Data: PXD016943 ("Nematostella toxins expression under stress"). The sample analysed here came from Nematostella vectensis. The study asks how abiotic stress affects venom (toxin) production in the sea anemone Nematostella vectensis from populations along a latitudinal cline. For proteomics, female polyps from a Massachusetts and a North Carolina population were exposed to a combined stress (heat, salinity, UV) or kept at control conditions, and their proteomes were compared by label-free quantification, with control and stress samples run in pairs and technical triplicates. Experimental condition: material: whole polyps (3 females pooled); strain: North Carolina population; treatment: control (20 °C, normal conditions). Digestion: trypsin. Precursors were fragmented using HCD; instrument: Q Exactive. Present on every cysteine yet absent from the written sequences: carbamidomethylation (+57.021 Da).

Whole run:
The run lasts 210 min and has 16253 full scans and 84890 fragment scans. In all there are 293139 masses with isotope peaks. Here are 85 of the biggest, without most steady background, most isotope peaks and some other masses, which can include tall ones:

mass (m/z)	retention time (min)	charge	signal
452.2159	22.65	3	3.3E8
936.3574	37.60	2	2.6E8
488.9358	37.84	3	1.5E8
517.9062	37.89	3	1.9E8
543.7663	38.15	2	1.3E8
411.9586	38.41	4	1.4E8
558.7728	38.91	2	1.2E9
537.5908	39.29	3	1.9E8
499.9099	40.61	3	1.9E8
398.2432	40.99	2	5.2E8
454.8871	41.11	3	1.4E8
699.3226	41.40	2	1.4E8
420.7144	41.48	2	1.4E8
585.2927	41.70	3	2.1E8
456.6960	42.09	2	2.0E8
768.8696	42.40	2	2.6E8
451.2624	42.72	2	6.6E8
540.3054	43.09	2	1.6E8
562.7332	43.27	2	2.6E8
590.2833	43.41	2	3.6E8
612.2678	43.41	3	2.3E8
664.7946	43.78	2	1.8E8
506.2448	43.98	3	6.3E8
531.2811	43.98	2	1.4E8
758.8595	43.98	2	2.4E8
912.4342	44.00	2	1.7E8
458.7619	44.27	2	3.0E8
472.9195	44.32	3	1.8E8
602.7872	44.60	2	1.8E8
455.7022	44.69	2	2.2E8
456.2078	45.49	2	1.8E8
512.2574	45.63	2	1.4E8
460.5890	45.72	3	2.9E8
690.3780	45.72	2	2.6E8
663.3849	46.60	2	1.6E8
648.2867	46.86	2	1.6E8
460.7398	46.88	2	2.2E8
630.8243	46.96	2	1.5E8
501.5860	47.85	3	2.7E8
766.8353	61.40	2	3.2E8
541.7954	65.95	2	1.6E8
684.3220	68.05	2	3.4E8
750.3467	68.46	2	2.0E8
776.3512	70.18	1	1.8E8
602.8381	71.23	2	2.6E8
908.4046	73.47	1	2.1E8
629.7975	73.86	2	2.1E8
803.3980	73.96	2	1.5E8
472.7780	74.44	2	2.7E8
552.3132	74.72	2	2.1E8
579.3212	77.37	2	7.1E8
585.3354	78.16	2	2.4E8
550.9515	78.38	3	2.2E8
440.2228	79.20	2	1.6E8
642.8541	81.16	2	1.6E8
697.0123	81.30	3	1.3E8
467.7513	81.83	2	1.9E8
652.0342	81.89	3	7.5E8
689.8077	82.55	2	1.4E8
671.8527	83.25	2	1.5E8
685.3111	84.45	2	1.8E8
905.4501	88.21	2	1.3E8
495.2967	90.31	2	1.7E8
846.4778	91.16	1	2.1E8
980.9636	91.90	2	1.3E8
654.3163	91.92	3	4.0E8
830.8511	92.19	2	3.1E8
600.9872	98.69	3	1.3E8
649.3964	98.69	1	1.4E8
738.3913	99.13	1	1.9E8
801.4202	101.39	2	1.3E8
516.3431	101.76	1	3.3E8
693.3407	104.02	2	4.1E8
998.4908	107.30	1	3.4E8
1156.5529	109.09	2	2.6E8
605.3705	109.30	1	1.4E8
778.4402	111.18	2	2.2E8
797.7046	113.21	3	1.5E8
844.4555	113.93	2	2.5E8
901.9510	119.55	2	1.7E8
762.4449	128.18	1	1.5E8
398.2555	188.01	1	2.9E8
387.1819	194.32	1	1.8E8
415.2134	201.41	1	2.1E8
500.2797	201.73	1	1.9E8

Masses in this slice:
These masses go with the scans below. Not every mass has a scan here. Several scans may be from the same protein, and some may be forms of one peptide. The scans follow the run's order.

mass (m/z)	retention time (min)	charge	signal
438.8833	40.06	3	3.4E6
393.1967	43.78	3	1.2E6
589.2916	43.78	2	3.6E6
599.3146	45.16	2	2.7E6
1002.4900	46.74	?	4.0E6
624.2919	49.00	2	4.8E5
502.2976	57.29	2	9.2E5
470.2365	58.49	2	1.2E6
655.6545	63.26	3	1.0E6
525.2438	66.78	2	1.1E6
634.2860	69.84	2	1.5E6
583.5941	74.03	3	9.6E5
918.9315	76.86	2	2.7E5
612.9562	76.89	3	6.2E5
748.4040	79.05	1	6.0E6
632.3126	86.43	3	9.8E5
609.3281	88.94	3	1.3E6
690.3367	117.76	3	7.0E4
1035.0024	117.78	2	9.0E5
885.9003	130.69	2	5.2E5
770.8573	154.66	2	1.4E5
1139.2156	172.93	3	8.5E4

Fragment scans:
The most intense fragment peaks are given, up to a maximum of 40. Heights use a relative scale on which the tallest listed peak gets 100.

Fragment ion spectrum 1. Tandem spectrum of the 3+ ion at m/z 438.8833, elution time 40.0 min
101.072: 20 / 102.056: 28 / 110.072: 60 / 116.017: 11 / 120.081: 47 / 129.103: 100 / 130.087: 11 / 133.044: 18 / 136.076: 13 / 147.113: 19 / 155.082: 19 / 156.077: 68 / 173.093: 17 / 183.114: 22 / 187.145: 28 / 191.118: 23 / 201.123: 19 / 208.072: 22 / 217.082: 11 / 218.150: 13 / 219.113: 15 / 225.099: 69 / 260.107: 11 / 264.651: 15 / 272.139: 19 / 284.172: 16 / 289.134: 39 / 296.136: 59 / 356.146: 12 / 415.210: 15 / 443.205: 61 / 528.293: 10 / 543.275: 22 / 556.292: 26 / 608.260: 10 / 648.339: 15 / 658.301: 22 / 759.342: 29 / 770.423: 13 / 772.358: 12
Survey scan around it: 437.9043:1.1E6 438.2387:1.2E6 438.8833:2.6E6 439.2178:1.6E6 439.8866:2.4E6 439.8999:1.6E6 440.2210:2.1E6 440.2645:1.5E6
Explained peaks:
156.077  y1 +H
284.172  y2 +K
543.275  y4 +VC
272.139  y4++
658.301  y5 +D
759.342  y6 +T
225.099  b2 +SH
296.136  b3 +A
443.205  b4 +F
556.292  b5 +I
772.358  b7 +TD
415.210  a4
528.293  a5
191.118  int(AF-CO)
217.082  int(TD)
219.113  int(AF)
260.107  int(VC)
289.134  int(CK)
110.072  H immonium
120.081  F immonium
133.044  C(cam) immonium
Candidate peptides:
1. SHAFITDVCKH (confidence 99%)
Source protein: Neuropeptide ShK-like2 (A7SRR3)

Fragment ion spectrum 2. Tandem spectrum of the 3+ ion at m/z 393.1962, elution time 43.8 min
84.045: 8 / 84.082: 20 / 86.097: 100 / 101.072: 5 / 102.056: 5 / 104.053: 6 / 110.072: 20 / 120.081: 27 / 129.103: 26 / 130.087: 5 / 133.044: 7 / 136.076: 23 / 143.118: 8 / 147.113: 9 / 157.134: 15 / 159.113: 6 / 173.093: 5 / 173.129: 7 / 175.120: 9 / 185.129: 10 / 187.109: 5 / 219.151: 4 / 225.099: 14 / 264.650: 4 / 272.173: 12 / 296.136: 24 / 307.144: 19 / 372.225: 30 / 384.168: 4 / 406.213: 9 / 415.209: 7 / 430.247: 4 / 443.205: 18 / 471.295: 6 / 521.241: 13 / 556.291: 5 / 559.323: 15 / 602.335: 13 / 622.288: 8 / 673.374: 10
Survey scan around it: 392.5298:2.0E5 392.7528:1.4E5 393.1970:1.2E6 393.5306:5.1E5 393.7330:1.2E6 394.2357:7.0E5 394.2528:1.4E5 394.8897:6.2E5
Against scan 1, this peptide measures about 137.06 Da lighter. Recurring here: scan 1's b2, b3, b4 and b5. Moved by the same mass: that scan's y2 to 147.113 (y1 here), y4 to 406.213 (y3 here), y5 to 521.241 (y4 here), y6 to 622.288 (y5 here).
Explained peaks:
147.113  y1 +K
307.144  y2 +C
406.213  y3 +V
521.241  y4 +D
622.288  y5 +T
225.099  b2 +SH
296.136  b3 +A
443.205  b4 +F
556.291  b5 +I
129.103  y1-H2O
130.087  y1-NH3
415.209  a4
84.082  K-NH3 immonium
86.097  L/I immonium
110.072  H immonium
120.081  F immonium
133.044  C(cam) immonium
Candidate peptides:
1. SHAFITDVCK (confidence 99%)
Source protein: Neuropeptide ShK-like2 (A7SRR3)

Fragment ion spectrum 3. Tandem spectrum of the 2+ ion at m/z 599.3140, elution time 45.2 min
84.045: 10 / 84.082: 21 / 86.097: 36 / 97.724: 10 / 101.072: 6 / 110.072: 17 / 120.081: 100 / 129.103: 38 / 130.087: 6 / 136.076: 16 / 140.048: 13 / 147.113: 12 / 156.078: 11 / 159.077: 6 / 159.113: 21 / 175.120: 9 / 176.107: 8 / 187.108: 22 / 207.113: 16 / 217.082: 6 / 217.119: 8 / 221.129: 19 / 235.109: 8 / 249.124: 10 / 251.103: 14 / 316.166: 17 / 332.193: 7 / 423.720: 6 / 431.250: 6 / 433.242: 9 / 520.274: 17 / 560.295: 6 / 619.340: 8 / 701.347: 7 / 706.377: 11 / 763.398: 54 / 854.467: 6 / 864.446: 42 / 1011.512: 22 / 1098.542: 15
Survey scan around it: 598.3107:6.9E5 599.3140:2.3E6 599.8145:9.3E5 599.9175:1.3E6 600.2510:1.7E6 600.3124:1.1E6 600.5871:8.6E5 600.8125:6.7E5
Explained peaks:
147.113  y1 +K
332.193  y3 +GQ
433.242  y4 +T
520.274  y5 +S
619.340  y6 +V
706.377  y7 +S
763.398  y8 +G
864.446  y9 +T
1011.512  y10 +F
1098.542  y11 +S
187.108  b2 +VS
129.103  y1-H2O
130.087  y1-NH3
423.720  y9-H2O++
316.166  b3-H2O
159.113  a2
159.077  int(TG)
207.113  int(SF-CO)
221.129  int(FT-CO)
235.109  int(SF)
249.124  int(FT)
84.045  Q-NH3 immonium
84.082  K-NH3 immonium
101.072  Q immonium
120.081  F immonium
Candidate peptides:
1. VSFTGSVSTGQK (confidence 99%)
Source protein: Aldehyde dehydrogenase domain-containing protein (NEMVEDRAFT_v1g3850, A7T903)

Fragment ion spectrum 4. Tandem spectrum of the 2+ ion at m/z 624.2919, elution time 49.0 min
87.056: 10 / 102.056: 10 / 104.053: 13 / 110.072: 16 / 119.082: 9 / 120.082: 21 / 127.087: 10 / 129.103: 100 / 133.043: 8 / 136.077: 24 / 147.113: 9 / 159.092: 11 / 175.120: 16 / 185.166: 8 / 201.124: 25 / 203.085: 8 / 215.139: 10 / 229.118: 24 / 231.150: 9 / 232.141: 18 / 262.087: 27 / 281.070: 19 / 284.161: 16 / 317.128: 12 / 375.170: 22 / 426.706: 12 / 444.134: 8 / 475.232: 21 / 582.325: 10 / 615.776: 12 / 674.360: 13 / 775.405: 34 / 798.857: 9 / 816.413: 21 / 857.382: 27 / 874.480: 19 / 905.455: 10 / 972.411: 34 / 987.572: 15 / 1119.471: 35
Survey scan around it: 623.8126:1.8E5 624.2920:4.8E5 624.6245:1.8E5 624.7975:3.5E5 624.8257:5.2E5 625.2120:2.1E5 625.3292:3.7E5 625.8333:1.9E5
Explained peaks:
175.120  y1 +R
232.141  y2 +G
857.382  y7
972.411  y8 +D
1119.471  y9 +F
615.776  prec-NH3++
102.056  E immonium
120.082  F immonium
136.077  Y immonium
Candidate peptides:
1. KFDGFEYEGR (confidence 99%)
Source protein: RRM domain-containing protein (NEMVEDRAFT_v1g246176, A7SMB3)

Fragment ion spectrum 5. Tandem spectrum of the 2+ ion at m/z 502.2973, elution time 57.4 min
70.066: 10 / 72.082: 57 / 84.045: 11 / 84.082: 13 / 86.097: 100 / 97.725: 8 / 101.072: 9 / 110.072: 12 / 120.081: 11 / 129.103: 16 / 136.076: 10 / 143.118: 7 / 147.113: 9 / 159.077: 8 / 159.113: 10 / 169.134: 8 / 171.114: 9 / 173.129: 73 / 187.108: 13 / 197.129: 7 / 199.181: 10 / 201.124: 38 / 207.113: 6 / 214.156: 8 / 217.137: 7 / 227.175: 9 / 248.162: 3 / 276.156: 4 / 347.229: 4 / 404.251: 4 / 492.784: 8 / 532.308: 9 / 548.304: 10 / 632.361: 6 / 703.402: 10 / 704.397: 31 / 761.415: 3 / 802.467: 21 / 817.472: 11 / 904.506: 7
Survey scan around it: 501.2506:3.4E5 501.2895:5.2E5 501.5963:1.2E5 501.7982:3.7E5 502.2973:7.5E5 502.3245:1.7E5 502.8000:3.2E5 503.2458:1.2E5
Explained peaks:
147.113  y1 +K
347.229  y3 +LS
548.304  y5 +SN
704.397  y7 +GV
817.472  y8 +L
904.506  y9 +S
187.108  b2 +VS
129.103  y1-H2O
159.113  a2
143.118  int(LG-CO)
171.114  int(LG)
173.129  int(SL-CO)
201.124  int(SL)
72.082  V immonium
84.082  K-NH3 immonium
86.097  L/I immonium
Candidate peptides:
1. VSLGVSNLSK (confidence 99%)
Source protein: VOC domain-containing protein (NEMVEDRAFT_v1g179620, A7RM33)

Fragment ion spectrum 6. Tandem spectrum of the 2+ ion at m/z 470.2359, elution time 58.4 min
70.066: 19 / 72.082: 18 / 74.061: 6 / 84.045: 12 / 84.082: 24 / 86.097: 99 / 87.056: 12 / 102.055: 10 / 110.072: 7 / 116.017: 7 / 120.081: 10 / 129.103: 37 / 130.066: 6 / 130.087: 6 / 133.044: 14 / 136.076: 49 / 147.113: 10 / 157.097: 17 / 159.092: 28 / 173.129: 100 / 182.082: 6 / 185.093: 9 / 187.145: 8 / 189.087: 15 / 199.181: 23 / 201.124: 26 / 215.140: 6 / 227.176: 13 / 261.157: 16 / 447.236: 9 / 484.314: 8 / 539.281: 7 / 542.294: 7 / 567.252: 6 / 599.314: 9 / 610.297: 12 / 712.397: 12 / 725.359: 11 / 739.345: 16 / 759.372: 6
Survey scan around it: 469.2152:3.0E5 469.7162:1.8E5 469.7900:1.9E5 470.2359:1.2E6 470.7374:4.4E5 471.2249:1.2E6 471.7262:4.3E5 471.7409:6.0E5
Explained peaks:
147.113  y1 +K
261.157  y2 +N
447.236  y3 +W
610.297  y4 +Y
739.345  y5 +E
201.124  b2 +SL
129.103  y1-H2O
130.087  y1-NH3
173.129  a2
84.045  E-H2O immonium
84.082  K-NH3 immonium
86.097  L/I immonium
87.056  N immonium
102.055  E immonium
136.076  Y immonium
159.092  W immonium
Candidate peptides:
1. SLEYWNK (confidence 99%)
Source protein: VOC domain-containing protein (NEMVEDRAFT_v1g179620, A7RM33)

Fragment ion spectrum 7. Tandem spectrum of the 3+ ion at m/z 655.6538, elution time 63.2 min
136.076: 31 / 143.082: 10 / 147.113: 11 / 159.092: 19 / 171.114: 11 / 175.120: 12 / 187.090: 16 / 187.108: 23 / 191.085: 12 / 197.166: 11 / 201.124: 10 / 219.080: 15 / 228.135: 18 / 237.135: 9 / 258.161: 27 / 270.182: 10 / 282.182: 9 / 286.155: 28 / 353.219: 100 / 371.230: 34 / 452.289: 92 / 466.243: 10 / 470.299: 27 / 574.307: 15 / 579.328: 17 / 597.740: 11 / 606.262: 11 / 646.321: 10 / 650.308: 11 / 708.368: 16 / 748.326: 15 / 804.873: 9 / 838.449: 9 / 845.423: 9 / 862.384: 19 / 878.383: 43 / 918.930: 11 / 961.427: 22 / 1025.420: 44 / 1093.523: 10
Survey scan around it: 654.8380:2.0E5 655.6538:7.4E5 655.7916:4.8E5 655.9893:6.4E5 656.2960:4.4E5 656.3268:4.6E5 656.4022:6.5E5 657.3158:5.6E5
Explained peaks:
175.120  y1 +R
466.243  y3 +YQ
579.328  y4 +L
708.368  y5 +E
845.423  y6 +H
748.326  y11++
804.873  y12++ +I
862.384  y13++ +D
918.930  y14++ +L
470.299  b4
286.155  y2-NH3
452.289  b4-H2O
136.076  Y immonium
Candidate peptides:
1. KLDIYEENDHELYQR (confidence 99%)
Source protein: GH18 domain-containing protein (NEMVEDRAFT_v1g107265, A7S773)

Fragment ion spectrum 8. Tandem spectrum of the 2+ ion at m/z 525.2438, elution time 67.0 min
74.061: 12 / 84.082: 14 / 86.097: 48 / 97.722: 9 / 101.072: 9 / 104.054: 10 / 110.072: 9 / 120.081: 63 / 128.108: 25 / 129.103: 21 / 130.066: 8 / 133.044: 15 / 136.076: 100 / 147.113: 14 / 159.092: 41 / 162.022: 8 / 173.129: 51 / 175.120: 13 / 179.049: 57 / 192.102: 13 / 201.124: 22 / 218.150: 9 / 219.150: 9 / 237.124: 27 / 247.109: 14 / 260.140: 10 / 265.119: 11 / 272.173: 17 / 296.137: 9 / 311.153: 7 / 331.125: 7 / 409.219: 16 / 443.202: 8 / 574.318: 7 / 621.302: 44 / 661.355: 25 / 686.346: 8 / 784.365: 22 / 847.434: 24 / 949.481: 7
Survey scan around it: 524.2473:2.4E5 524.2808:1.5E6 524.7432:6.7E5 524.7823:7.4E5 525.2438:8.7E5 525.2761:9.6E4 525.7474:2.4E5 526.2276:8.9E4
Explained peaks:
179.049  y1 +C
296.137  b3 +SHA
443.202  b4 +F
74.061  T immonium
86.097  L/I immonium
110.072  H immonium
120.081  F immonium
133.044  C(cam) immonium
Candidate peptides:
1. SHAFITDVC (confidence 40%)
Source protein: Neuropeptide ShK-like2 (A7SRR3), if the peptide is right

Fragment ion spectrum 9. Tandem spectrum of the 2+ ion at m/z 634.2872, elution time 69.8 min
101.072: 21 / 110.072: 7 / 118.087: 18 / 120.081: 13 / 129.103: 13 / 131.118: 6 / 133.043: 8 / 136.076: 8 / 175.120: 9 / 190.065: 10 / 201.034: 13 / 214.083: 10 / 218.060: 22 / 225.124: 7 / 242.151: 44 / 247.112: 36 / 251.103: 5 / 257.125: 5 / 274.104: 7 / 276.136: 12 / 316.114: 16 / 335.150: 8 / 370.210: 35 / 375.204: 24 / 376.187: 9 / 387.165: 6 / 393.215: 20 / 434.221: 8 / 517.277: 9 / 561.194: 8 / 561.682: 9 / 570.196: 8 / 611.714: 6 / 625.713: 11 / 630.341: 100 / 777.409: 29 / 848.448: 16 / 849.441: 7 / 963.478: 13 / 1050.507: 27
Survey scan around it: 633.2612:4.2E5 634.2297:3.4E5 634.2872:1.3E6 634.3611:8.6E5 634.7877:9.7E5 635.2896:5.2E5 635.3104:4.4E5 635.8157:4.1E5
Explained peaks:
175.120  y1 +R
335.150  y2 +C
434.221  y3 +V
630.341  y5 +PV
777.409  y6 +F
848.448  y7 +A
963.478  y8 +D
1050.507  y9 +S
218.060  b2 +GC
190.065  a2
274.104  int(SDA)
120.081  F immonium
133.043  C(cam) immonium
Candidate peptides:
1. GCSDAFPVVCR (confidence 99%)
Source protein: Neuropeptide ShK-like2 (A7SRR3)

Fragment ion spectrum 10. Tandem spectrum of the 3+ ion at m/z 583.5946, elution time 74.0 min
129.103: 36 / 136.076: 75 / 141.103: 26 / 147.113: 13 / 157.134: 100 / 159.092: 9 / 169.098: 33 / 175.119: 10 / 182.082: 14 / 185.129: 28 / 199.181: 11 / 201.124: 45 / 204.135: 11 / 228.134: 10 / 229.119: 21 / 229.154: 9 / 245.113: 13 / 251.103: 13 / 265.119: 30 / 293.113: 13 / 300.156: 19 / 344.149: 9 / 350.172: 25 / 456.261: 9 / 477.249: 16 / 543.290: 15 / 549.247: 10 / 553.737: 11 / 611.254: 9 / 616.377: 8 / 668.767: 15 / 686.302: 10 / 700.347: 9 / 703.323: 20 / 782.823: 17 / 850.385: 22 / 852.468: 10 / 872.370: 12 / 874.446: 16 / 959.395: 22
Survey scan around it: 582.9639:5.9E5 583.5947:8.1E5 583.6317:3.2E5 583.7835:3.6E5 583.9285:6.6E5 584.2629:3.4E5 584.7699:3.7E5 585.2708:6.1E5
Explained peaks:
147.113  y1 +K
204.135  y2 +G
549.247  y5 +CGQ
686.302  y6 +H
872.370  y8 +GE
959.395  y9 +S
553.737  y10++ +F
611.254  y11++ +D
668.767  y12++ +D
782.823  y14++ +DL
185.129  b2 +AI
300.156  b3 +D
129.103  y1-H2O
157.134  a2
344.149  int(DLD)
Candidate peptides:
1. AIDLDDFSGEHCGQGK (confidence 99%)
Source protein: GH18 domain-containing protein (NEMVEDRAFT_v1g107265, A7S773)

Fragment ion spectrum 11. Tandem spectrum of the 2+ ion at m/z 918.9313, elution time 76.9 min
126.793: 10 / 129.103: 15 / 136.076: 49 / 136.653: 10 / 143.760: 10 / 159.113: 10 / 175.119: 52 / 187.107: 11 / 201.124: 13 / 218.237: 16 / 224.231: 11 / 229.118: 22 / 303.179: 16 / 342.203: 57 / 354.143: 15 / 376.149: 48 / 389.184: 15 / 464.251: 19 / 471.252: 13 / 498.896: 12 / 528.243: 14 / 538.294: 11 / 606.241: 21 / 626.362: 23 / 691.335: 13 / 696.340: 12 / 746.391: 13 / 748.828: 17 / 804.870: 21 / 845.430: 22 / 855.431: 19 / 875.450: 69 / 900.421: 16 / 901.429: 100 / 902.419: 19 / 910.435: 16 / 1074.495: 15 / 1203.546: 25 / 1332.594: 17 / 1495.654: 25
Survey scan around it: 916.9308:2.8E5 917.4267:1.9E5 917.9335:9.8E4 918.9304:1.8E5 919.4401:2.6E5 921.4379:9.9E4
Against scan 7, the neutral mass is about 128.09 Da lighter. Shared peaks include that scan's y1, y6 and y12++. Shifted by that mass: scan 7's b4 to 342.203 (b3 here).
Explained peaks:
175.119  y1 +R
303.179  y2 +Q
845.430  y6
1074.495  y8 +ND
1203.546  y9 +E
1332.594  y10 +E
1495.654  y11 +Y
804.870  y12++ +I
229.118  b2 +LD
342.203  b3 +I
691.335  y5-NH3
201.124  a2
136.076  Y immonium
Candidate peptides:
1. LDIYEENDHELYQR (confidence 99%)
Source protein: GH18 domain-containing protein (NEMVEDRAFT_v1g107265, A7S773)

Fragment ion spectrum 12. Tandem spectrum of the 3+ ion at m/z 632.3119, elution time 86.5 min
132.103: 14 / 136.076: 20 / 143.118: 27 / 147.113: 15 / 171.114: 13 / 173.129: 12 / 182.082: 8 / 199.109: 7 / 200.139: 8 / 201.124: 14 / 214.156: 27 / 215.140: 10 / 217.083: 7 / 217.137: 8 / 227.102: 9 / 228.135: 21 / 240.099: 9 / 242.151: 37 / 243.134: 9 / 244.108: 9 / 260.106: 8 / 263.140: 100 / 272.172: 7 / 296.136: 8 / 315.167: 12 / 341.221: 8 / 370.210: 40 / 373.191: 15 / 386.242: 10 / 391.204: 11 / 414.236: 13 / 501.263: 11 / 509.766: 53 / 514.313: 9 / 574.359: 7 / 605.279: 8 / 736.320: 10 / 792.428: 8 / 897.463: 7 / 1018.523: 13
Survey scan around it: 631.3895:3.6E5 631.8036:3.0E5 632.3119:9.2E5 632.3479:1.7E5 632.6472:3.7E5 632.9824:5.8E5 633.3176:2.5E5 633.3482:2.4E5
Explained peaks:
263.140  y2 +PF
296.136  b3 +TGH
605.279  b6 +HTA
736.320  b7 +M
Candidate peptides:
1. TGHHTAMGPDGDKLTLPF (confidence 60%)
Source protein: GH18 domain-containing protein (NEMVEDRAFT_v1g107265, A7S773), if the peptide is right

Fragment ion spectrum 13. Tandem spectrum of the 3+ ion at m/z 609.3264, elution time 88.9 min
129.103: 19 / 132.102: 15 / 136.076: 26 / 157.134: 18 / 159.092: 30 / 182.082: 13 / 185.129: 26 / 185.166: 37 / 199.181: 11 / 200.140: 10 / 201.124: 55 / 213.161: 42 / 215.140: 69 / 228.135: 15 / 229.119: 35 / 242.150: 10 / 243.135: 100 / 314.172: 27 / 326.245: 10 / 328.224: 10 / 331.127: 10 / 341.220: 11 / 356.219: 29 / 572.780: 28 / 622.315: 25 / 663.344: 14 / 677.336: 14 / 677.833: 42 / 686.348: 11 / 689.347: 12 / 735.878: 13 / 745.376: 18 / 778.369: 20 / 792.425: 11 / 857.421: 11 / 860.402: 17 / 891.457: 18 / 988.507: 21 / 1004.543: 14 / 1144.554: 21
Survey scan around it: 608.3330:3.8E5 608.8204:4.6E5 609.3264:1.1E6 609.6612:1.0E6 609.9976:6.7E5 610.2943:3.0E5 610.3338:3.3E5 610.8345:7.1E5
Explained peaks:
745.376  y7
860.402  y8 +D
1144.554  y11 +GQV
572.780  y11++
622.315  y12++ +V
686.348  y13++ +Q
735.878  y14++ +V
792.425  y15++ +L
243.135  b2 +LE
356.219  b3 +L
677.336  y13-H2O++
677.833  y13-NH3++
215.140  a2
328.224  a3
185.166  int(LV-CO)
200.140  int(VQ-CO)
213.161  int(LV)
228.135  int(VQ)
341.220  int(LVQ)
Candidate peptides:
1. LELVQVGQVDHGTAFGR (confidence 90%)
Source protein: VOC domain-containing protein (NEMVEDRAFT_v1g179620, A7RM33)

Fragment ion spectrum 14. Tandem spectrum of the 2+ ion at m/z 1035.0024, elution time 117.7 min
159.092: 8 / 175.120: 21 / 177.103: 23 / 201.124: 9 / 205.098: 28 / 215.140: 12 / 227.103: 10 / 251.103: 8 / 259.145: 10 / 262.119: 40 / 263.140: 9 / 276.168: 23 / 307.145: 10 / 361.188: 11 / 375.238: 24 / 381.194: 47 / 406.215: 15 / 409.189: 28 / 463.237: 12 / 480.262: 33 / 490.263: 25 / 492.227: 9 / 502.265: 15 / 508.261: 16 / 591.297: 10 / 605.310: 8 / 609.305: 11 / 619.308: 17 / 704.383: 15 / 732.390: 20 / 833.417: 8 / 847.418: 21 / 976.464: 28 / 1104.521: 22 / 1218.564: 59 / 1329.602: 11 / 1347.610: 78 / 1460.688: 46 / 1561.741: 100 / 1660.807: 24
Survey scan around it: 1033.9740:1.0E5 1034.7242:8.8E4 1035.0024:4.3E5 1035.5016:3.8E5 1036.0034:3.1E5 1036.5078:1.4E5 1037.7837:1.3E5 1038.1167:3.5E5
Explained peaks:
175.120  y1 +R
276.168  y2 +T
375.238  y3 +V
490.263  y4 +D
619.308  y5 +E
732.390  y6 +L
847.418  y7 +D
976.464  y8 +E
1104.521  y9 +Q
1218.564  y10 +N
1347.610  y11 +E
1460.688  y12 +L
1561.741  y13 +T
1660.807  y14 +V
205.098  b2 +GF
262.119  b3 +G
409.189  b4 +F
508.261  b5 +V
609.305  b6 +T
1329.602  y11-H2O
591.297  b6-H2O
704.383  b7-H2O
833.417  b8-H2O
177.103  a2
381.194  a4
480.262  a5
201.124  int(VT)
215.140  int(TL)
Candidate peptides:
1. GFGFVTLENQEDLEDVTR (confidence 99%)
Source protein: RRM domain-containing protein (NEMVEDRAFT_v1g246176, A7SMB3)

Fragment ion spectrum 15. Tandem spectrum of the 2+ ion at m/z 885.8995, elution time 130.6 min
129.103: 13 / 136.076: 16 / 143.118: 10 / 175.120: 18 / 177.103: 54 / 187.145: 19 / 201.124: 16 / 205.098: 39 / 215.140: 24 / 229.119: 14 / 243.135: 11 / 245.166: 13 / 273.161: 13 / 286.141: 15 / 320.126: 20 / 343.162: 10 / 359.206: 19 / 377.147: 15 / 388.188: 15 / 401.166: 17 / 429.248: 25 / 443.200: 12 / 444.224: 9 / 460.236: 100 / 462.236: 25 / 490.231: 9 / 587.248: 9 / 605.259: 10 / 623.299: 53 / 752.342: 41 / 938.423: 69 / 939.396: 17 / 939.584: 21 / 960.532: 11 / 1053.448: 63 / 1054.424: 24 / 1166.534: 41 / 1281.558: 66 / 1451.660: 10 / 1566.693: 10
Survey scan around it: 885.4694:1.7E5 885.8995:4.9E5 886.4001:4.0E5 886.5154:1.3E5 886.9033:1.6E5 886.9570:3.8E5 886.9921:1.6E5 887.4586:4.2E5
Explained peaks:
175.120  y1 +R
460.236  y4 +PGM
623.299  y5 +Y
752.342  y6 +E
938.423  y7 +W
1053.448  y8 +D
1166.534  y9 +L
1281.558  y10 +D
1451.660  y12 +GL
1566.693  y13 +D
205.098  b2 +GF
320.126  b3 +D
377.147  b4 +G
490.231  b5 +L
605.259  b6 +D
587.248  b6-H2O
177.103  a2
462.236  a5
201.124  int(LD-CO)
229.119  int(LD)
286.141  int(DGL)
401.166  int(DGLD)
136.076  Y immonium
Candidate peptides:
1. GFDGLDLDWEYPGMR (confidence 99%)
Source protein: GH18 domain-containing protein (NEMVEDRAFT_v1g107265, A7S773)

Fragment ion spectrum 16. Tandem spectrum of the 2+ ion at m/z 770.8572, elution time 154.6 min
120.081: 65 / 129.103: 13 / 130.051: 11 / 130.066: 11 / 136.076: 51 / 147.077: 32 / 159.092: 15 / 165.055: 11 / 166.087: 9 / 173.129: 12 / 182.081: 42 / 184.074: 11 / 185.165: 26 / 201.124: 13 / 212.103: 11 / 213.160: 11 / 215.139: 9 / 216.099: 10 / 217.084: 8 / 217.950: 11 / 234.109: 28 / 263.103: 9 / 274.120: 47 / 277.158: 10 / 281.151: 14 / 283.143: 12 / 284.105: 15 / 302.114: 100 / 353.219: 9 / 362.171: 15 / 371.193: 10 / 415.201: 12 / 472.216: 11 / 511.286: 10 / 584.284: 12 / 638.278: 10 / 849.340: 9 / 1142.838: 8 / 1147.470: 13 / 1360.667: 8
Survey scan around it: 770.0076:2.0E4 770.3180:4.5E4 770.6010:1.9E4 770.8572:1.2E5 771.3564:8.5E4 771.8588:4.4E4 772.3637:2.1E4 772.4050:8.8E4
Explained peaks:
182.081  y1 +Y
281.151  y2 +V
302.114  b2 +DW
415.201  b3 +I
472.216  b4 +G
849.340  b7 +FDD
1147.470  b10 +PNS
284.105  b2-H2O
274.120  a2
173.129  int(SL-CO)
185.165  int(LV-CO)
201.124  int(SL)
212.103  int(PN)
213.160  int(LV)
263.103  int(FD)
511.286  int(PNSLV)
120.081  F immonium
136.076  Y immonium
159.092  W immonium
Candidate peptides:
1. DWIGFDDPNSLVY (confidence 99%)
Source protein: GH18 domain-containing protein (NEMVEDRAFT_v1g107265, A7S773)

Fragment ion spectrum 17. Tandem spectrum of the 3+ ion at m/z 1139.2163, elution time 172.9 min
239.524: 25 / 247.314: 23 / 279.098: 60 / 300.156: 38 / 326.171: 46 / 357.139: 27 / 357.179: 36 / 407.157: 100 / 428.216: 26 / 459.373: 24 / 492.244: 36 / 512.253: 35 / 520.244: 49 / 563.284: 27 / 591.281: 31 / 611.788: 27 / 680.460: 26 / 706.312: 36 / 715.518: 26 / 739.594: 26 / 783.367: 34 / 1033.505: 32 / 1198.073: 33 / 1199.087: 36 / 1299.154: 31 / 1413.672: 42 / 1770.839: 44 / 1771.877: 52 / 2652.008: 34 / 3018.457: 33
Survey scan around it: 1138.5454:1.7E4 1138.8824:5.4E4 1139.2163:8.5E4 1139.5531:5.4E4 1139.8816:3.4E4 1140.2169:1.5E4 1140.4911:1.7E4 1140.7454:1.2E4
Explained peaks:
783.367  y6
1033.505  y8 +LH
1770.839  y14
1198.073  y19++
407.157  b4
520.244  b5 +I
591.281  b6 +A
706.312  b7 +D
492.244  a5
563.284  a6
300.156  int(DIA)
326.171  int(PLD)
512.253  int(PLDW)
Candidate peptides:
1. GAYDIADIAEPLDWINLMTYDLHGTWEYK selected as M+2 (confidence 90%)
Source protein: GH18 domain-containing protein (NEMVEDRAFT_v1g107265, A7S773)

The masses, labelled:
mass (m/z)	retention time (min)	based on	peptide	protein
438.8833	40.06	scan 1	SHAFITDVCKH	Neuropeptide ShK-like2 (A7SRR3)
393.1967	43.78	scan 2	SHAFITDVCK	Neuropeptide ShK-like2 (A7SRR3)
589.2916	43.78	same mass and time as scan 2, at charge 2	SHAFITDVCK	Neuropeptide ShK-like2 (A7SRR3)
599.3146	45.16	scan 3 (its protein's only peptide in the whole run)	VSFTGSVSTGQK	Aldehyde dehydrogenase domain-containing protein (A7T903) (rests on one peptide)
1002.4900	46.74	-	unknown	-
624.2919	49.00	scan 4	KFDGFEYEGR	RRM domain-containing protein (A7SMB3)
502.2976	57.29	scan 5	VSLGVSNLSK	VOC domain-containing protein (A7RM33)
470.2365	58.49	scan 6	SLEYWNK	VOC domain-containing protein (A7RM33)
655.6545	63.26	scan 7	KLDIYEENDHELYQR	GH18 domain-containing protein (A7S773)
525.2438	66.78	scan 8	SHAFITDVC (only a guess)	Neuropeptide ShK-like2 (A7SRR3), if the peptide is right
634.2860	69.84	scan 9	GCSDAFPVVCR	Neuropeptide ShK-like2 (A7SRR3)
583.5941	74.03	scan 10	AIDLDDFSGEHCGQGK	GH18 domain-containing protein (A7S773)
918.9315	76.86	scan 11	LDIYEENDHELYQR	GH18 domain-containing protein (A7S773)
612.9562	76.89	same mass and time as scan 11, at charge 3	LDIYEENDHELYQR	GH18 domain-containing protein (A7S773)
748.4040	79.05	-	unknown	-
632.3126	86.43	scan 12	TGHHTAMGPDGDKLTLPF (uncertain)	GH18 domain-containing protein (A7S773), if the peptide is right
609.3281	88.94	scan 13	LELVQVGQVDHGTAFGR	VOC domain-containing protein (A7RM33)
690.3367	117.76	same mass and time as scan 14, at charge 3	GFGFVTLENQEDLEDVTR	RRM domain-containing protein (A7SMB3)
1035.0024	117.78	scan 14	GFGFVTLENQEDLEDVTR	RRM domain-containing protein (A7SMB3)
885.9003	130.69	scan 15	GFDGLDLDWEYPGMR	GH18 domain-containing protein (A7S773)
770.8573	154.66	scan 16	DWIGFDDPNSLVY	GH18 domain-containing protein (A7S773)
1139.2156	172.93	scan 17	GAYDIADIAEPLDWINLMTYDLHGTWEYK selected as M+2	GH18 domain-containing protein (A7S773)

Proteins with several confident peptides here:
- Scans 1, 2 and 9: 3 peptides of Neuropeptide ShK-like2 (A7SRR3). These scans cover residues 52-62 and 77-87 of its 92 residues. Scan 8 may belong here too.
- Scans 4 and 14: 2 peptides of RRM domain-containing protein (NEMVEDRAFT_v1g246176, A7SMB3). These scans cover residues 53-80 of its 218 residues.
- Scans 5, 6 and 13: 3 peptides of VOC domain-containing protein (NEMVEDRAFT_v1g179620, A7RM33). These scans cover residues 140-156 and 181-197 of its 294 residues.
- Scans 7, 10, 11, 15, 16 and 17: 6 peptides of GH18 domain-containing protein (NEMVEDRAFT_v1g107265, A7S773). These scans cover residues 66-80, 134-148, 197-225, 339-351 and 369-384 of its 457 residues. Scan 12 may belong here too.